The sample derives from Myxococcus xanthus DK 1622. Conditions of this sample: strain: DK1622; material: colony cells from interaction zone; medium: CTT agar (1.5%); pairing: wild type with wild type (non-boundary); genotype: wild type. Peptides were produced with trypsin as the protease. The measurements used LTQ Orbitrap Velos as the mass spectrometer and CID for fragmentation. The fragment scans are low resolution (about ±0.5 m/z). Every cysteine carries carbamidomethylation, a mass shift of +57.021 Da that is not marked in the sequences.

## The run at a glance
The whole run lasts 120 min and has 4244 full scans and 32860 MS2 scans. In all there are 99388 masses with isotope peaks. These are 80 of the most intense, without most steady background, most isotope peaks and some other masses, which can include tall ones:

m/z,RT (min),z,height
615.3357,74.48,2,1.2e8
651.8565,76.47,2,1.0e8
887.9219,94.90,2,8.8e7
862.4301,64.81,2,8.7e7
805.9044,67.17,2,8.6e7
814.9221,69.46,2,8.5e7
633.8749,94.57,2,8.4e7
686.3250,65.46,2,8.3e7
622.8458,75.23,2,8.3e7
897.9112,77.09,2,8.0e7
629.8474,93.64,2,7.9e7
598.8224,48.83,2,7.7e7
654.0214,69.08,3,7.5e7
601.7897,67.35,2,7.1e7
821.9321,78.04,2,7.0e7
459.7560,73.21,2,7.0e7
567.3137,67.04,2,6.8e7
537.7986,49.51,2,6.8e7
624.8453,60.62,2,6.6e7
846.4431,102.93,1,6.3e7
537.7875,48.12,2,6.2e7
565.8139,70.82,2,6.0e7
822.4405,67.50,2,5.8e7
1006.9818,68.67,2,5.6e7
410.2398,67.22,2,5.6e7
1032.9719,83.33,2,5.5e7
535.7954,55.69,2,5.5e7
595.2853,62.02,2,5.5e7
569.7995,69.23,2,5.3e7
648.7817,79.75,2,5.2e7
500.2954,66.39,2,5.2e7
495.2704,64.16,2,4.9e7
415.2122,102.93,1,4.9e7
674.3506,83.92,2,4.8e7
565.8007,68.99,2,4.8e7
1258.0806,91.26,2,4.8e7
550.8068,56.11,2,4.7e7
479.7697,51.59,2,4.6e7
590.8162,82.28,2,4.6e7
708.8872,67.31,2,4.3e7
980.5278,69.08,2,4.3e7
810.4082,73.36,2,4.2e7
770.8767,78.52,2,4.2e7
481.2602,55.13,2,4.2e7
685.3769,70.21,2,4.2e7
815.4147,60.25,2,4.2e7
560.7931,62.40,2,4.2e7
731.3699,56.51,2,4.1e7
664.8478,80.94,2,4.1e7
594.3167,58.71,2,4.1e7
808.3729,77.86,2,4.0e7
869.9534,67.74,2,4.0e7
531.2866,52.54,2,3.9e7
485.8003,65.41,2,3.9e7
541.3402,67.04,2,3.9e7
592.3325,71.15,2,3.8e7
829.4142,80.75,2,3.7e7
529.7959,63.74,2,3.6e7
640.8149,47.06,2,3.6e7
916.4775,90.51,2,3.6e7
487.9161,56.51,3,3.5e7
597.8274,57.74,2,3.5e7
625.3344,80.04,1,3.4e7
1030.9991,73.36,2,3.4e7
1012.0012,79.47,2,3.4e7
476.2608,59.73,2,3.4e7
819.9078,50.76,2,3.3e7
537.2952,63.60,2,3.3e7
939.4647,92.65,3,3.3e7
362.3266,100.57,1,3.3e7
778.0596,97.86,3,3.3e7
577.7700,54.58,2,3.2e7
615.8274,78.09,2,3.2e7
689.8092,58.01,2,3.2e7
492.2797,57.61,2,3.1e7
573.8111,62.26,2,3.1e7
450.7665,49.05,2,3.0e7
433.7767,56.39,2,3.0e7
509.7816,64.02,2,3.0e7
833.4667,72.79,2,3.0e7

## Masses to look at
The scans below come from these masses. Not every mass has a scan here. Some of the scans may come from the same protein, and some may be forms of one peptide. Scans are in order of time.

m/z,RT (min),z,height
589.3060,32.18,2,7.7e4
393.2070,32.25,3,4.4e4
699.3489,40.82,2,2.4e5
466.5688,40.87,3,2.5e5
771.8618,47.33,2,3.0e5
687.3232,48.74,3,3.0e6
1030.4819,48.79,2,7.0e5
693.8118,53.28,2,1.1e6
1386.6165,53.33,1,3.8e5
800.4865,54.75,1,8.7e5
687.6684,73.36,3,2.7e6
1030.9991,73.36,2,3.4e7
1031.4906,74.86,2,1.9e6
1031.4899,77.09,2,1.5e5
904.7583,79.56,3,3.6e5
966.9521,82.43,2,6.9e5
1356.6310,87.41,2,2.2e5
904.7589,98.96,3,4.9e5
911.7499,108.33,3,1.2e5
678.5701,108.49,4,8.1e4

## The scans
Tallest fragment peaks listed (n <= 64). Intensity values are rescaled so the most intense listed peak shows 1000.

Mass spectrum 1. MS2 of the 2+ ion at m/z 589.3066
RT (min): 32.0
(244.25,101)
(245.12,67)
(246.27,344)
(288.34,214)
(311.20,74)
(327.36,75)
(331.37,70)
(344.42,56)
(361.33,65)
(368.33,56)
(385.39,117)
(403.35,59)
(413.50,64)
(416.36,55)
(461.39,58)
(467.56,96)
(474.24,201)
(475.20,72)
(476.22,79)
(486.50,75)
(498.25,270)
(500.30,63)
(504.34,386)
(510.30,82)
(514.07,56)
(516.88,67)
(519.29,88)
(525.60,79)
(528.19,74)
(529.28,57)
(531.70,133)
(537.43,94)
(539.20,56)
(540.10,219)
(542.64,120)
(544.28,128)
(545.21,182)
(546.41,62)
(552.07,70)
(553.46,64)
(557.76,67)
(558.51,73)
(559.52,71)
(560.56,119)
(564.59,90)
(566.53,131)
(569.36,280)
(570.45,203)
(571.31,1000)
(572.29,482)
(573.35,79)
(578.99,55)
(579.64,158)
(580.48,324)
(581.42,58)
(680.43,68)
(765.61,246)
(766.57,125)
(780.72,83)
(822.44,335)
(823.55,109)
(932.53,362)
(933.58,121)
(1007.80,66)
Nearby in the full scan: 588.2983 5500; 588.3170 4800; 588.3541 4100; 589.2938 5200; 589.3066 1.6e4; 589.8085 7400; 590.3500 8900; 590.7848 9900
What each peak is:
- 246.27: y2
- 361.33: y3
- 498.25: y4
- 765.61: y7
- 822.44: y8
- 504.34: y10++
- 540.10: y11++
- 510.30: b6
- 680.43: b8
- 932.53: b10
- 385.39: a5
- 553.46: a7
- 580.48: precursor-H2O++
- 766.57: y7 isotope
- 823.55: y8 isotope
- 933.58: b10 isotope
Candidate: VAGQGPAVHDAR (secure, 99%)
Source protein: TonB-dependent transporter Oar (oar, P38370)

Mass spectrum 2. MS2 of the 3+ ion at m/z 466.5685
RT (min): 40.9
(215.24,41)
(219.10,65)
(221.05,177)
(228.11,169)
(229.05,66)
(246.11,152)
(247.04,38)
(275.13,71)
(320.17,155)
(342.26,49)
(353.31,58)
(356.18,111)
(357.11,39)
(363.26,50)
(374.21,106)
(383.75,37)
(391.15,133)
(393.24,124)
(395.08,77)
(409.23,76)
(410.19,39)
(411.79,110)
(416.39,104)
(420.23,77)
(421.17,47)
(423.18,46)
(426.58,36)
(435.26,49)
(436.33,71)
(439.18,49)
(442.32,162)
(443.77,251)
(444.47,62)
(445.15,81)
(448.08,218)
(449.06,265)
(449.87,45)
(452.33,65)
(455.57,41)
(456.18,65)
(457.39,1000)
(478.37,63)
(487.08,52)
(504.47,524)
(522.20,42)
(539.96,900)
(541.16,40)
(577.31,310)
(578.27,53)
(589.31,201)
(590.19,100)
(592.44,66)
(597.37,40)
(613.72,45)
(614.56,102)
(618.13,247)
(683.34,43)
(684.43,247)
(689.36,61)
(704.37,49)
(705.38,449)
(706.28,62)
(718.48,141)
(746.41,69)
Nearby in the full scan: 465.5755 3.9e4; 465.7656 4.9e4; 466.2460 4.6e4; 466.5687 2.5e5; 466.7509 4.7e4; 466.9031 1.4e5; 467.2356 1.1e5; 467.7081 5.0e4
Against scan 1, the neutral mass is about 220.09 Da heavier. The peaks in common include scan 1's y2, y10++ and y11++.
What each peak is:
- 246.11: y2
- 597.37: y5
- 411.79: y8++
- 504.47: y10++
- 539.96: y11++
- 589.31: y12++
- 618.13: y13++
- 221.05: b2
- 320.17: b3
- 391.15: b4
- 448.08: b5
- 228.11: y2-H2O
Candidate: YGVAGQGPAVHDAR (secure, 99%)
Source protein: TonB-dependent transporter Oar (oar, P38370)

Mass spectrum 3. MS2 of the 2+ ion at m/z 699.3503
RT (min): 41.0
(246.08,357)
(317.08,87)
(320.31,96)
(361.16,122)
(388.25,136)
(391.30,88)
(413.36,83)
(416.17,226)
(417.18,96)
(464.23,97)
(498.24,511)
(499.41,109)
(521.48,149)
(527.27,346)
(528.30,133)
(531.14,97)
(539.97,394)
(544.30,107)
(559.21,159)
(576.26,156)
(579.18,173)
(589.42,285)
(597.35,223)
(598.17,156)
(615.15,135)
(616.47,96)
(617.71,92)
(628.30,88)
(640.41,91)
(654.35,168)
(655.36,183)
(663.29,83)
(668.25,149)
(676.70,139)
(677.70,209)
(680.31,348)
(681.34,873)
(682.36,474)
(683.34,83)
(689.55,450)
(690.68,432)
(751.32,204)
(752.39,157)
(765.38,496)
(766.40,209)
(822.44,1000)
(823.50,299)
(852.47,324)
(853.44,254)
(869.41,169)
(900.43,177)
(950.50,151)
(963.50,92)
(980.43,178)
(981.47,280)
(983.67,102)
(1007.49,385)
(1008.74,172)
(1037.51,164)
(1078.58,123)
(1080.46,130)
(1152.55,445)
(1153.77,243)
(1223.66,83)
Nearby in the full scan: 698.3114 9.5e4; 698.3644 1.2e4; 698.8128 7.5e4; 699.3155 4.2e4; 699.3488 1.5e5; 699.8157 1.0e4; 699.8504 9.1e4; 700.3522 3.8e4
The same neutral mass as scan 2, in a different charge state and at about the same time. Recurring here: that scan's b4, y2, y5, y11++ and y12++.
What each peak is:
- 246.08: y2
- 361.16: y3
- 498.24: y4
- 597.35: y5
- 668.25: y6
- 765.38: y7
- 822.44: y8
- 950.50: y9
- 1007.49: y10
- 1078.58: y11
- 539.97: y11++
- 589.42: y12++
- 391.30: b4
- 576.26: b6
- 900.43: b10
- 1037.51: b11
- 1152.55: b12
- 1223.66: b13
- 559.21: b6-NH3
- 499.41: y4 isotope
- 766.40: y7 isotope
- 823.50: y8 isotope
Candidate: YGVAGQGPAVHDAR (secure, 99%)
Source protein: TonB-dependent transporter Oar (oar, P38370)

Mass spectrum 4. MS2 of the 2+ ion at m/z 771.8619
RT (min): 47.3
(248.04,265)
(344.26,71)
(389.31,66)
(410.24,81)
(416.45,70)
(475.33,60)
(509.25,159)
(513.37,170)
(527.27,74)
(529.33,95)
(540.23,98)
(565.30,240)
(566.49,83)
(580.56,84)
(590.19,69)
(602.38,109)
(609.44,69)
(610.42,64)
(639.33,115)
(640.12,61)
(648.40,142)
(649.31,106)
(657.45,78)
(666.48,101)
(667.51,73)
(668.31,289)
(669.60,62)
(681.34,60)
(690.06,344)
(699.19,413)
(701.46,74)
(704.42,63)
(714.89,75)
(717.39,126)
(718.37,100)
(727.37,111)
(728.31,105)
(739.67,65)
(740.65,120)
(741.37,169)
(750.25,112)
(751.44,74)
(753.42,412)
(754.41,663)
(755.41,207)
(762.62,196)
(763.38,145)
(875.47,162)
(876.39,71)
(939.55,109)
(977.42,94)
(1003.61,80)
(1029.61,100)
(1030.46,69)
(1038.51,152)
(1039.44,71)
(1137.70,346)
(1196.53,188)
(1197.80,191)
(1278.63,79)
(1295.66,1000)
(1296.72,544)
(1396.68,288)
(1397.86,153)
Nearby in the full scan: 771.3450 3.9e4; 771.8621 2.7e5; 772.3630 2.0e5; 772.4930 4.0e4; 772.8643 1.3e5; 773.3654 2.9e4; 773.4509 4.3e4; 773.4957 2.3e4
What each peak is:
- 248.04: y2
- 717.39: y7
- 875.47: y9
- 1003.61: y10
- 540.23: b4
- 668.31: b5
- 1038.51: b9
- 1196.53: b11
- 1295.66: b12
- 648.40: b12++
- 1396.68: b13
- 699.19: b13++
- 602.38: y6-H2O
- 1278.63: b12-NH3
- 690.06: b13-H2O++
- 741.37: a6
- 876.39: y9 isotope
- 1039.44: b9 isotope
- 1296.72: b12 isotope
- 1397.86: b13 isotope
Candidate: RYGYQTGPDSAVTQ (secure, 99%)
Source protein: TonB-dependent transporter Oar (oar, P38370)

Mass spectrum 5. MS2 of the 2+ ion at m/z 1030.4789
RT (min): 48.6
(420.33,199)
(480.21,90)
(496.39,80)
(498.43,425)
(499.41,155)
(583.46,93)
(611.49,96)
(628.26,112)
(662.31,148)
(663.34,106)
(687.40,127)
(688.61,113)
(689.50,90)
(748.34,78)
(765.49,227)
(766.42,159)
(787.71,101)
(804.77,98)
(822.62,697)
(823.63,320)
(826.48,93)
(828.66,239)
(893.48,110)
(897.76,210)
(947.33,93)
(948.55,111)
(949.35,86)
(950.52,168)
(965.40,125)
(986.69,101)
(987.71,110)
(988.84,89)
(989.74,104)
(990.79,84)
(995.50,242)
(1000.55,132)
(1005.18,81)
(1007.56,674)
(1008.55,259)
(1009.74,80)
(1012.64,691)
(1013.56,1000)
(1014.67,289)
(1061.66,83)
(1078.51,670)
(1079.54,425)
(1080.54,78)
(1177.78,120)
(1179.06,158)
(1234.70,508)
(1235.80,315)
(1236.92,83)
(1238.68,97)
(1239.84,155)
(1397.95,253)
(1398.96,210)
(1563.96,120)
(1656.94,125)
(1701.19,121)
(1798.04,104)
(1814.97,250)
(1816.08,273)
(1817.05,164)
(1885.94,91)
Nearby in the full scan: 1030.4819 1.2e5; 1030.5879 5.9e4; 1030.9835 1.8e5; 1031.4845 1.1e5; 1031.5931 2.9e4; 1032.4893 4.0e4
Compared with scan 3, the neutral mass is about 662.26 Da heavier. The peaks in common include that scan's y4, y7, y8, y9, y10 and y11. Moved by the same mass: that scan's b6 to 1238.68 (b12 here), b12 to 1814.97 (b18 here), b13 to 1885.94 (b19 here).
What each peak is:
- 498.43: y4
- 765.49: y7
- 822.62: y8
- 950.52: y9
- 1007.56: y10
- 1078.51: y11
- 1177.78: y12
- 1234.70: y13
- 1397.95: y14
- 828.66: y17++
- 826.48: b7
- 1238.68: b12
- 1814.97: b18
- 1885.94: b19
- 748.34: y7-NH3
- 1061.66: y11-NH3
- 965.40: b9-NH3
- 499.41: y4 isotope
- 823.63: y8 isotope
- 1008.55: y10 isotope
- 1079.54: y11 isotope
- 1235.80: y13 isotope
- 1398.96: y14 isotope
- 1816.08: b18 isotope
Candidate: FQEGSNYGVAGQGPAVHDAR (secure, 99%)
Source protein: TonB-dependent transporter Oar (oar, P38370)

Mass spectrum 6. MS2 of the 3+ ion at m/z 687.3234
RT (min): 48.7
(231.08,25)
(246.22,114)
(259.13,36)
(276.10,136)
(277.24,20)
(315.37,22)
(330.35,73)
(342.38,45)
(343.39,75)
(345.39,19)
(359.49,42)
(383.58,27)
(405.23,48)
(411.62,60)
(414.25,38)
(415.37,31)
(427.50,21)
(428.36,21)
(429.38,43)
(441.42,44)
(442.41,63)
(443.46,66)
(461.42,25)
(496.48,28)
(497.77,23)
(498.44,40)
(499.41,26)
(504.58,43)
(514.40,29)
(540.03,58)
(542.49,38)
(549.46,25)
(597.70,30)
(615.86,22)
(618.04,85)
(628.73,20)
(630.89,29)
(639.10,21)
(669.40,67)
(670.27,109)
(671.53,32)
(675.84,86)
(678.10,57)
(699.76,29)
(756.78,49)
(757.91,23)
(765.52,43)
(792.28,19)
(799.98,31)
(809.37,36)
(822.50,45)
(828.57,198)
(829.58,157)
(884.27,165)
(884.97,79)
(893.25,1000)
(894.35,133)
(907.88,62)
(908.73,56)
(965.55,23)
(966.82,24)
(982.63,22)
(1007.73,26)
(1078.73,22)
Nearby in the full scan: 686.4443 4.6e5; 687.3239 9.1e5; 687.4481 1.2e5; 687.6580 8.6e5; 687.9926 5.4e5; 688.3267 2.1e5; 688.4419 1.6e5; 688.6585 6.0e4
Same neutral mass as scan 5, in a different charge state and at about the same time. Shared peaks include that scan's y4, y7, y8, y11 and y17++.
What each peak is:
- 246.22: y2
- 498.44: y4
- 765.52: y7
- 822.50: y8
- 1078.73: y11
- 540.03: y11++
- 618.04: y13++
- 799.98: y16++
- 828.57: y17++
- 893.25: y18++
- 276.10: b2
- 405.23: b3
- 259.13: b2-NH3
- 809.37: b7-NH3
- 884.27: y18-H2O++ or y18-NH3++
Candidate: FQEGSNYGVAGQGPAVHDAR (secure, 99%)
Source protein: TonB-dependent transporter Oar (oar, P38370)

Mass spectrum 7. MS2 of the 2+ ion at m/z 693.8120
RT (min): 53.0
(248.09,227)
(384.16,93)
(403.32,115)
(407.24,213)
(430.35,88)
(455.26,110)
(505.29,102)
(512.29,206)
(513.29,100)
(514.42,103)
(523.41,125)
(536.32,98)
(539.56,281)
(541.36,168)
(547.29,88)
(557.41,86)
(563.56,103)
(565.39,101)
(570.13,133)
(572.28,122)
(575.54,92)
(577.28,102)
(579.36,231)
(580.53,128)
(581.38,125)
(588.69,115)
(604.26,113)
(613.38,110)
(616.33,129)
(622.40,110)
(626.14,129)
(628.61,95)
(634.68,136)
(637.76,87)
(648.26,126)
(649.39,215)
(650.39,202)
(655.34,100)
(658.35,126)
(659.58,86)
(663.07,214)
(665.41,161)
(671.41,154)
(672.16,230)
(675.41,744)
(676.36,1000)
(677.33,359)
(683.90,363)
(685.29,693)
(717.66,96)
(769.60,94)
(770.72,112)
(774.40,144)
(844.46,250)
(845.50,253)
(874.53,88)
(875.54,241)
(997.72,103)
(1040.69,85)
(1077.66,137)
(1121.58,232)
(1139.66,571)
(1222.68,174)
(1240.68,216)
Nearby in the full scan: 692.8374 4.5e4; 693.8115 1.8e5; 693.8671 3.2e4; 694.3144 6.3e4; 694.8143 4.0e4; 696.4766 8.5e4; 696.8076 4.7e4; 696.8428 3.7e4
Against scan 4, this peptide measures about 156.10 Da lighter. Recurring here: that scan's y2 and y9. Moved by the same mass: that scan's b4 to 384.16 (b3 here), b5 to 512.29 (b4 here), b12 to 1139.66 (b11 here), b13 to 1240.68 (b12 here).
What each peak is:
- 248.09: y2
- 505.29: y5
- 774.40: y8
- 875.54: y9
- 384.16: b3
- 512.29: b4
- 613.38: b5
- 1139.66: b11
- 1240.68: b12
- 1121.58: b11-H2O
- 1222.68: b12-H2O
- 685.29: precursor-H2O++
Candidate: YGYQTGPDSAVTQ (secure, 99%)
Source protein: TonB-dependent transporter Oar (oar, P38370)

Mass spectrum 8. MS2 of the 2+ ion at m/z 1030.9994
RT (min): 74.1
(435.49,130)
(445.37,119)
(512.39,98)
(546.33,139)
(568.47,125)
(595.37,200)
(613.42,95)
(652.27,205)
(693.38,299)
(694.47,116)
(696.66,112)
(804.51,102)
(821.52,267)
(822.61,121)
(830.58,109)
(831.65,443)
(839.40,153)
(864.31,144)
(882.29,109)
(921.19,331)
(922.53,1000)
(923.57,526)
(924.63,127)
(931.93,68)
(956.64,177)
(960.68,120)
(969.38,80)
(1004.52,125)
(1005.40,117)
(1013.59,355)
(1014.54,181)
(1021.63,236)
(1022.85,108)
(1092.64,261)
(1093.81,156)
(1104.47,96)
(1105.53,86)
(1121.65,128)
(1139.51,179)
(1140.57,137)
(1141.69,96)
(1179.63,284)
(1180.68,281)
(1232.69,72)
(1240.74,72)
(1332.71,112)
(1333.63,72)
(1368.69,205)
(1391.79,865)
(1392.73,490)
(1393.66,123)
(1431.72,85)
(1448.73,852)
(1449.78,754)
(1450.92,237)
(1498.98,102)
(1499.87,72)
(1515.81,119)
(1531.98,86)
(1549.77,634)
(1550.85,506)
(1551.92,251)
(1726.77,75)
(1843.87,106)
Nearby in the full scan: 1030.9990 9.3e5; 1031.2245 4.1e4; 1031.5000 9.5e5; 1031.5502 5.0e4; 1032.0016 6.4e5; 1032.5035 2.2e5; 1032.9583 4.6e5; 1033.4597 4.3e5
Against scan 7, the neutral mass is about 674.37 Da heavier. The peaks in common include scan 7's b5, b11 and b12. Shifted by that mass: that scan's y2 to 922.53 (y8 here), y5 to 1179.63 (y11 here), y8 to 1448.73 (y14 here), y9 to 1549.77 (y15 here).
What each peak is:
- 445.37: y4
- 546.33: y5
- 693.38: y6
- 821.52: y7
- 922.53: y8
- 1021.63: y9
- 1092.64: y10
- 1179.63: y11
- 1391.79: y13
- 696.66: y13++
- 1448.73: y14
- 1549.77: y15
- 839.40: y16++
- 921.19: y17++
- 613.42: b5
- 882.29: b8
- 969.38: b9
- 1139.51: b11
- 1240.74: b12
- 1368.69: b13
- 1515.81: b14
- 1843.87: b17
- 804.51: y7-NH3
- 1004.52: y9-NH3
- 1431.72: y14-NH3
- 830.58: y16-H2O++
- 595.37: b5-H2O
- 652.27: b6-H2O
- 864.31: b8-H2O
- 1726.77: b16-H2O
- 694.47: y6 isotope
- 822.61: y7 isotope
- 923.57: y8 isotope
- 1093.81: y10 isotope
- 1140.57: b11 isotope
- 1392.73: y13 isotope
- 1449.78: y14 isotope
- 1550.85: y15 isotope
Candidate: YGYQTGPDSAVTQFTQVAK (secure, 99%)
Source protein: TonB-dependent transporter Oar (oar, P38370)

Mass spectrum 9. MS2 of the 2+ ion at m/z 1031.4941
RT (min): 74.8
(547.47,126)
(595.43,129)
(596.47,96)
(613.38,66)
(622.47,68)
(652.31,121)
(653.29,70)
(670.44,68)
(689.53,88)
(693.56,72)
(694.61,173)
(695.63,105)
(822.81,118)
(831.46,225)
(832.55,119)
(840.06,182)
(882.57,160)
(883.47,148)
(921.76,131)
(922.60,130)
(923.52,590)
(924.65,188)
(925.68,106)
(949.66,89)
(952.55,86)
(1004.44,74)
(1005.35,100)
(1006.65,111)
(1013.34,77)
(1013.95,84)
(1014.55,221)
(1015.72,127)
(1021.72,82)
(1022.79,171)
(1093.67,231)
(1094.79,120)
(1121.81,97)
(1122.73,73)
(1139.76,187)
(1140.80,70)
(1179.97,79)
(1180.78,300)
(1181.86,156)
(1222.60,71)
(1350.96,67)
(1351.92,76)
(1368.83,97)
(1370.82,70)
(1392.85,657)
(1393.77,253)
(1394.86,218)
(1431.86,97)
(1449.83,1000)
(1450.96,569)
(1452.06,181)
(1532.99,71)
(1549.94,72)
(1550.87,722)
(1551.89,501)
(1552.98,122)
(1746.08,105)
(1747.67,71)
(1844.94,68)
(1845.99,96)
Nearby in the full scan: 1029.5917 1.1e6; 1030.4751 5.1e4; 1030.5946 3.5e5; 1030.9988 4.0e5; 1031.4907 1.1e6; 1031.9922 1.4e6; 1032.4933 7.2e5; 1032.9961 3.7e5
Compared with scan 8, the neutral mass is about 0.99 Da heavier. Shared peaks include scan 8's b5, b8, b11 and b13.
What each peak is:
- 547.47: y5
- 694.61: y6
- 822.81: y7
- 923.52: y8
- 1093.67: y10
- 1180.78: y11
- 1392.85: y13
- 1449.83: y14
- 1550.87: y15
- 840.06: y16++
- 921.76: y17++
- 613.38: b5
- 670.44: b6
- 882.57: b8
- 1139.76: b11
- 1368.83: b13
- 1746.08: b16
- 1844.94: b17
- 1431.86: y14-H2O
- 1532.99: y15-H2O
- 595.43: b5-H2O
- 652.31: b6-H2O
- 952.55: b9-NH3
- 1222.60: b12-H2O
- 1350.96: b13-H2O
- 1351.92: b13-NH3
- 924.65: y8 isotope
- 1094.79: y10 isotope
- 1140.80: b11 isotope
- 1181.86: y11 isotope
- 1393.77: y13 isotope
- 1450.96: y14 isotope
- 1551.89: y15 isotope
- 1845.99: b17 isotope
Candidate: YGYQTGPDSAVTQFTQ[Deamidated]VAK (probable, 90%)
Source protein: TonB-dependent transporter Oar (oar, P38370)

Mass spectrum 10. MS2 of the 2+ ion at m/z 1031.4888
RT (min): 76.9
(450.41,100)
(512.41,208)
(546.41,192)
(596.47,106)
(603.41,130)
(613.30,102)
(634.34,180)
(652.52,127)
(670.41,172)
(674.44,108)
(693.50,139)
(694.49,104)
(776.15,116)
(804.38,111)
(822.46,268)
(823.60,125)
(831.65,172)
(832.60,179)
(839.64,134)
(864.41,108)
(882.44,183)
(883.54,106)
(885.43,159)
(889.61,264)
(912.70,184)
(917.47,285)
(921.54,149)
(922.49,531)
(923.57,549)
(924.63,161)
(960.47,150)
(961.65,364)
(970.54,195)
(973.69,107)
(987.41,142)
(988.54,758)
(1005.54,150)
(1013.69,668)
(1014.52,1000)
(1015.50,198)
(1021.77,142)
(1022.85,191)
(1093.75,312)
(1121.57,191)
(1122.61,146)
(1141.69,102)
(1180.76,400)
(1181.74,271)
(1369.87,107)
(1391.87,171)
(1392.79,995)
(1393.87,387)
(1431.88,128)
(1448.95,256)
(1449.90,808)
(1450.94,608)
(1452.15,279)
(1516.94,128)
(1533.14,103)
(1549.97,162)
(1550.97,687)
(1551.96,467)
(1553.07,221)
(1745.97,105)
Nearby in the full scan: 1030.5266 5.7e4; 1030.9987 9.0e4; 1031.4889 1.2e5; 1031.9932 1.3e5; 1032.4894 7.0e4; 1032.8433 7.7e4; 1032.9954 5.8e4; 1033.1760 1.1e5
The same precursor as scan 9, but 2 min later. A modification may sit on another residue here, which would move the fragments between the two sites. The peaks in common include that scan's y7, y8, y10, y11, y13, y14, y15 and y17++.
What each peak is:
- 546.41: y5
- 693.50: y6
- 822.46: y7
- 923.57: y8
- 1093.75: y10
- 1180.76: y11
- 1392.79: y13
- 1449.90: y14
- 1550.97: y15
- 776.15: y15++
- 921.54: y17++
- 512.41: b4
- 613.30: b5
- 670.41: b6
- 882.44: b8
- 1745.97: b16
- 1431.88: y14-H2O
- 912.70: y17-H2O++
- 596.47: b5-NH3
- 864.41: b8-H2O
- 1121.57: b11-H2O
- 1022.85: precursor-H2O++
- 823.60: y7 isotope
- 883.54: b8 isotope
- 924.63: y8 isotope
- 1181.74: y11 isotope
- 1393.87: y13 isotope
- 1450.94: y14 isotope
- 1551.96: y15 isotope
Candidate: YGYQTGPDSAVTQ[Deamidated]FTQVAK (secure, 98%)
Source protein: TonB-dependent transporter Oar (oar, P38370)

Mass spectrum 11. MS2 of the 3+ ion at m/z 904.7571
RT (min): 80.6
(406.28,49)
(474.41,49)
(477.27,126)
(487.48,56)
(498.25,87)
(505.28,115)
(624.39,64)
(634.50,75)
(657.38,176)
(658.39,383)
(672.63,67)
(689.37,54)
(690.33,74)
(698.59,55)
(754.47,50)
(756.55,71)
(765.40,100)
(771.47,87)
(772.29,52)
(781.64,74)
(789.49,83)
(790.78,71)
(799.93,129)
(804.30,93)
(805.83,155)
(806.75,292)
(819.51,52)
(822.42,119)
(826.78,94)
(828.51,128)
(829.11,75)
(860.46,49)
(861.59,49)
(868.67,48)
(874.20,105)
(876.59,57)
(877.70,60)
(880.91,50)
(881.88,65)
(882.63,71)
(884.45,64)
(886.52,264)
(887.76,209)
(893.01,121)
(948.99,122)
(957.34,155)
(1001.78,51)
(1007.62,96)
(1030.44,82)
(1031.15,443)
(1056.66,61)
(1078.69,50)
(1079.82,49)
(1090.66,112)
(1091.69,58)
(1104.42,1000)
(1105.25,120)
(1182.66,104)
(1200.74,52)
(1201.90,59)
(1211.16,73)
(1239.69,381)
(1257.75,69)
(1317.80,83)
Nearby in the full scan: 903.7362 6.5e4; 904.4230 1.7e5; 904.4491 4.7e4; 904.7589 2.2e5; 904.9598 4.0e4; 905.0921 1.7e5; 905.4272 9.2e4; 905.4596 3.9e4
Relative to scan 6, the neutral mass is about 652.30 Da heavier. Recurring here: that scan's y4, y7, y8, y11, y16++, y17++ and y18++.
What each peak is:
- 498.25: y4
- 765.40: y7
- 822.42: y8
- 1007.62: y10
- 1078.69: y11
- 756.55: y15++
- 799.93: y16++
- 828.51: y17++
- 893.01: y18++
- 957.34: y19++
- 1031.15: y20++
- 1104.42: y21++
- 1182.66: y23++
- 1211.16: y24++
- 1239.69: y25++
- 826.78: y25+++
- 406.28: b5
- 505.28: b6
- 658.39: b13++
- 881.88: b18++
- 804.30: y8-H2O
- 477.27: a6
- 771.47: a8
Candidate: AYGGGVFFQ[Deamidated]EGSNYGVAGQGPAVHDAR (probable, 85%); alternatively AYGGGVFFQEGSN[Deamidated]YGVAGQGPAVHDAR (outside chance, 5%); alternatively AYGGGVFFQEGSNYGVAGQGPAVHDAR via the M+1 peak (outside chance, 5%)
Source protein: TonB-dependent transporter Oar (oar, P38370)

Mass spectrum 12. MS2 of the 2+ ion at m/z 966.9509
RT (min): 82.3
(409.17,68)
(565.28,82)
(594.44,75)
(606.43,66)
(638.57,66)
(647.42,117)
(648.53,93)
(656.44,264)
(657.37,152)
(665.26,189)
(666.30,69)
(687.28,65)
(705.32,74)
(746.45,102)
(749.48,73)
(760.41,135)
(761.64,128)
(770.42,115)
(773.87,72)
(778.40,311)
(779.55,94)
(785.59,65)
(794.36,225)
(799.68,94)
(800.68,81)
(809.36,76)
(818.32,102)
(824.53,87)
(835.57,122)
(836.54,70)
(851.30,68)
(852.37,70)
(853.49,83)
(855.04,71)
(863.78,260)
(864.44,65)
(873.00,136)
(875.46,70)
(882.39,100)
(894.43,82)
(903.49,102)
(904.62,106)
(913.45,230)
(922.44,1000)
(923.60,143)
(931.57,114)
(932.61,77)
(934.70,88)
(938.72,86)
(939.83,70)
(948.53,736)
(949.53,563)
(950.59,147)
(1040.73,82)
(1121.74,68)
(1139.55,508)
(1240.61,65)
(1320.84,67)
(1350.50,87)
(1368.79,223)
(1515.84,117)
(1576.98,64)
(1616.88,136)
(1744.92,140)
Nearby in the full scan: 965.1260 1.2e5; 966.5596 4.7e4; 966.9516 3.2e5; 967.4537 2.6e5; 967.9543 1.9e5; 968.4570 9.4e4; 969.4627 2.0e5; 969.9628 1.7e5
Compared with scan 8, the neutral mass is about 128.10 Da lighter. Shared peaks include scan 8's b8, b11, b12, b13 and b14. Shifted by that mass: scan 8's y6 to 565.28 (y5 here), y14 to 1320.84 (y13 here).
What each peak is:
- 565.28: y5
- 1320.84: y13
- 882.39: b8
- 1139.55: b11
- 1240.61: b12
- 1368.79: b13
- 1515.84: b14
- 1616.88: b15
- 1744.92: b16
- 875.46: y8-H2O
- 749.48: b7-H2O
- 864.44: b8-H2O
- 1121.74: b11-H2O
Candidate: YGYQTGPDSAVTQFTQVA (secure, 99%)
Source protein: TonB-dependent transporter Oar (oar, P38370)

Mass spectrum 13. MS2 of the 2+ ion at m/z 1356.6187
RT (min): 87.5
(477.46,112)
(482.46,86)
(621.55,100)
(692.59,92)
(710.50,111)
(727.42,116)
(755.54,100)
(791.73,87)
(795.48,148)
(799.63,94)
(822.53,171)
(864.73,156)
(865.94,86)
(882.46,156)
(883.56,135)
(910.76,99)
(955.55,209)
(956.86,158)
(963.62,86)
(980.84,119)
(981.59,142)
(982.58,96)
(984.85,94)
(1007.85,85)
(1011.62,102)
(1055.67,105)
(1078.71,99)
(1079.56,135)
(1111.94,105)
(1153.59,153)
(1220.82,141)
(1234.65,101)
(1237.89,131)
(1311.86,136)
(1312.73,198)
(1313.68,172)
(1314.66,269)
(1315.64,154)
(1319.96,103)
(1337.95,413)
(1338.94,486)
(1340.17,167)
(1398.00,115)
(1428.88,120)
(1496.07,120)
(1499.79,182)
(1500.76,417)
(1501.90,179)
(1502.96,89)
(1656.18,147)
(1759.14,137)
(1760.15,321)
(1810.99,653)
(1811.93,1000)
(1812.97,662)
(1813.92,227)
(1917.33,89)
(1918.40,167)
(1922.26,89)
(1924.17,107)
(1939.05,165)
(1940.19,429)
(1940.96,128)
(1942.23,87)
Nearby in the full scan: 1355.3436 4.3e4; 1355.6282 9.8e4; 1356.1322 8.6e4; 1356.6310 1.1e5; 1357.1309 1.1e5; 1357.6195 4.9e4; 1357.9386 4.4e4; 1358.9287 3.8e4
What each peak is:
- 822.53: y8
- 1078.71: y11
- 1234.65: y13
- 956.86: y19++
- 1153.59: y22++
- 1314.66: b13
- 1315.64: b13 isotope
Candidate: AYGGGVFFQEGSNYGVAGQGPAVHDAR via the M+1 peak (outside chance, 20%); alternatively AYGGGVFFQ[Deamidated]EGSNYGVAGQGPAVHDAR (outside chance, 15%)
Source protein: TonB-dependent transporter Oar (oar, P38370), if the peptide is right

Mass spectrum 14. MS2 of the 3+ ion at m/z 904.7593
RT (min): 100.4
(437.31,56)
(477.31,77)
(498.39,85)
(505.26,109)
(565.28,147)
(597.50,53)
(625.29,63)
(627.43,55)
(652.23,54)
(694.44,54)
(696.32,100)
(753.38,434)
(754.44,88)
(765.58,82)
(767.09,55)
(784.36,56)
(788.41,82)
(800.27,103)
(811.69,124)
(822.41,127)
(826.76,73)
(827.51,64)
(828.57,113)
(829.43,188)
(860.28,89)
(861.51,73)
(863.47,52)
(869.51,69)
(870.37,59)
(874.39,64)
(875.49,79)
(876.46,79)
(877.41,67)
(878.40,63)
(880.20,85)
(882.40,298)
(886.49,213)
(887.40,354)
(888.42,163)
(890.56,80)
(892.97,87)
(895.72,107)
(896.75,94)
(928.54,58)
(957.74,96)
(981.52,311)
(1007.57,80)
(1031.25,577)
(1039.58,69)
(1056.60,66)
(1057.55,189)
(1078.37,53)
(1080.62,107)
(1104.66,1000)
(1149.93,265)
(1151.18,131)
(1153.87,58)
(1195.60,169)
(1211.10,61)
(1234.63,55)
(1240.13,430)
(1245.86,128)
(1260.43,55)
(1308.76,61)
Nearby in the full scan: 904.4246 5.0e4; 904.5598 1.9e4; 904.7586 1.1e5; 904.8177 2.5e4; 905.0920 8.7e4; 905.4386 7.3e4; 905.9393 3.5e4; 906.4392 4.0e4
Same precursor as scan 11, but 20 min later. Shared peaks include that scan's y11, y16++, y17++, y18++, y19++, y20++, y21++ and y24++.
What each peak is:
- 498.39: y4
- 597.50: y5
- 765.58: y7
- 822.41: y8
- 1007.57: y10
- 1078.37: y11
- 1234.63: y13
- 800.27: y16++
- 828.57: y17++
- 892.97: y18++
- 957.74: y19++
- 1031.25: y20++
- 1104.66: y21++
- 1211.10: y24++
- 505.26: b6
- 652.23: b7
- 928.54: b9
- 1057.55: b10
- 1039.58: b10-H2O
- 477.31: a6
Candidate: AYGGGVFFQ[Deamidated]EGSNYGVAGQGPAVHDAR (probable, 85%); alternatively AYGGGVFFQEGSN[Deamidated]YGVAGQGPAVHDAR (outside chance, 5%)
The doubt is over which residue is modified.
Source protein: TonB-dependent transporter Oar (oar, P38370)

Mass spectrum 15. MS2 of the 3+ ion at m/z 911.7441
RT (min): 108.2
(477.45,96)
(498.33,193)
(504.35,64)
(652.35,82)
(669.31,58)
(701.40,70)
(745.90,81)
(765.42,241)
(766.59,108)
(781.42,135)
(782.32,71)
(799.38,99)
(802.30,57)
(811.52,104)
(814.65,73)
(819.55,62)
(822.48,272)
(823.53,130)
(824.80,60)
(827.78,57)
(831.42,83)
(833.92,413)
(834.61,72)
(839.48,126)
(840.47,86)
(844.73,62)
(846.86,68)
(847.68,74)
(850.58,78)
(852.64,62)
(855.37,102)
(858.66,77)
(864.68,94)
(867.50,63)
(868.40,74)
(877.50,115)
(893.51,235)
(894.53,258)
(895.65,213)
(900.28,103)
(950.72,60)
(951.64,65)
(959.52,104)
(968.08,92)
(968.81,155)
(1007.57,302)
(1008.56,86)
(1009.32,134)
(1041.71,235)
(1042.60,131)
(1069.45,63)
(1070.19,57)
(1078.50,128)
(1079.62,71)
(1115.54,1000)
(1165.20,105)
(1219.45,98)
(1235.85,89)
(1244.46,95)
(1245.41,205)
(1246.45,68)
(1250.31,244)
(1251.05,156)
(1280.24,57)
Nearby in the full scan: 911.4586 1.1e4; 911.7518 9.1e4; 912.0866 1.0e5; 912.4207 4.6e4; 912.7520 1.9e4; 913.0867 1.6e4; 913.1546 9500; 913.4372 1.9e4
What each peak is:
- 498.33: y4
- 765.42: y7
- 822.48: y8
- 1007.57: y10
- 504.35: y10++
- 968.08: y19++
- 1041.71: y20++
- 1250.31: y25++
- 833.92: y25+++
- 652.35: b7
- 799.38: b8
- 1244.46: b25++
- 1280.24: b26++
- 781.42: b8-H2O
- 1078.50: b10 or y11
- 766.59: y7 isotope
- 782.32: b8-H2O isotope
- 823.53: y8 isotope
- 1008.56: y10 isotope
Candidate: AYGGGVFFQEGSNYGVAGQGPAVHDAR + a sodium ion in place of a proton (+21.982 Da) (site open) (uncertain, 40%)
Source protein: TonB-dependent transporter Oar (oar, P38370), if the peptide is right

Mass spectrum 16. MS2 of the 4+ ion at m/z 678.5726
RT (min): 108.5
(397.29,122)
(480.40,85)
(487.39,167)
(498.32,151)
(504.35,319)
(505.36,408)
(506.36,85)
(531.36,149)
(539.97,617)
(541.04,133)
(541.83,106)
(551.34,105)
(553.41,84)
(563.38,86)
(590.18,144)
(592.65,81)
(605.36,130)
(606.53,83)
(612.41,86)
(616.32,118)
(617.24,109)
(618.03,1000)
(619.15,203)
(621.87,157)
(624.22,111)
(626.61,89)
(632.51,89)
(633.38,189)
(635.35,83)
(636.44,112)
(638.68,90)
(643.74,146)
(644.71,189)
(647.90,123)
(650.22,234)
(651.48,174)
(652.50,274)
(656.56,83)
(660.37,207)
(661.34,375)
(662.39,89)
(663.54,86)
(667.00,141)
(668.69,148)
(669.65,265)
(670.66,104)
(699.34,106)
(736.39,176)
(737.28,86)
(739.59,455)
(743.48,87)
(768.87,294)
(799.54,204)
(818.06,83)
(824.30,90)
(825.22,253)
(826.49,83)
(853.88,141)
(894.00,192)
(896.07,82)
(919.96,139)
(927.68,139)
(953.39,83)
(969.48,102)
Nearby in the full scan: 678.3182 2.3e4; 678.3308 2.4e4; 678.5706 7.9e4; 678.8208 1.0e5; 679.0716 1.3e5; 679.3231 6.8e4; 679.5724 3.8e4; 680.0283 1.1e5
Relative to scan 14, this peptide measures about 0.99 Da lighter. Recurring here: that scan's b6, b7 and y4.
What each peak is:
- 498.32: y4
- 504.35: y10++
- 539.97: y11++
- 618.03: y13++
- 505.36: b6
- 652.50: b7
- 799.54: b8
- 927.68: b9
- 739.59: b14++
- 487.39: b6-H2O
- 506.36: b6 isotope
Candidate: AYGGGVFFQEGSNYGVAGQGPAVHDAR (probable, 90%)
Source protein: TonB-dependent transporter Oar (oar, P38370)

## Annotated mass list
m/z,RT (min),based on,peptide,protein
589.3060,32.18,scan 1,VAGQGPAVHDAR,oar
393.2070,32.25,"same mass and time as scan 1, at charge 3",VAGQGPAVHDAR,oar
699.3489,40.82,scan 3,YGVAGQGPAVHDAR,oar
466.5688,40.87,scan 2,YGVAGQGPAVHDAR,oar
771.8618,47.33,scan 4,RYGYQTGPDSAVTQ,oar
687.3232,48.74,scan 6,FQEGSNYGVAGQGPAVHDAR,oar
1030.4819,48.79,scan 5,FQEGSNYGVAGQGPAVHDAR,oar
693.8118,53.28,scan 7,YGYQTGPDSAVTQ,oar
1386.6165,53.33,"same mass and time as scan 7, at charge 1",YGYQTGPDSAVTQ,oar
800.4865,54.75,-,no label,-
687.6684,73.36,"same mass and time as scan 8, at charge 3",YGYQTGPDSAVTQFTQVAK,oar
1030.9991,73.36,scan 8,YGYQTGPDSAVTQFTQVAK,oar
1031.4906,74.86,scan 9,YGYQTGPDSAVTQFTQ[Deamidated]VAK,oar
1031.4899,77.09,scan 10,YGYQTGPDSAVTQ[Deamidated]FTQVAK,oar
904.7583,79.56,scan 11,AYGGGVFFQ[Deamidated]EGSNYGVAGQGPAVHDAR (modification uncertain),oar
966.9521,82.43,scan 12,YGYQTGPDSAVTQFTQVA,oar
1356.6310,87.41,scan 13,AYGGGVFFQEGSNYGVAGQGPAVHDAR via the M+1 peak (only a guess),"oar, if the peptide is right"
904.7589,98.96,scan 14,AYGGGVFFQ[Deamidated]EGSNYGVAGQGPAVHDAR (site uncertain),oar
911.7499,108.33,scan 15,AYGGGVFFQEGSNYGVAGQGPAVHDAR with a sodium ion in place of a proton (+21.982 Da) (unlocalised) (only a guess),"oar, if the peptide is right"
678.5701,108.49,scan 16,AYGGGVFFQEGSNYGVAGQGPAVHDAR,oar

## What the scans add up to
- Scans 1, 2, 3, 4, 5, 6, 7, 8, 9, 10, 11, 12, 14 and 16: 8 peptides of TonB-dependent transporter Oar (oar, P38370). These scans cover residues 559-605 of its 1061 residues. Scans 13 and 15 may belong here too.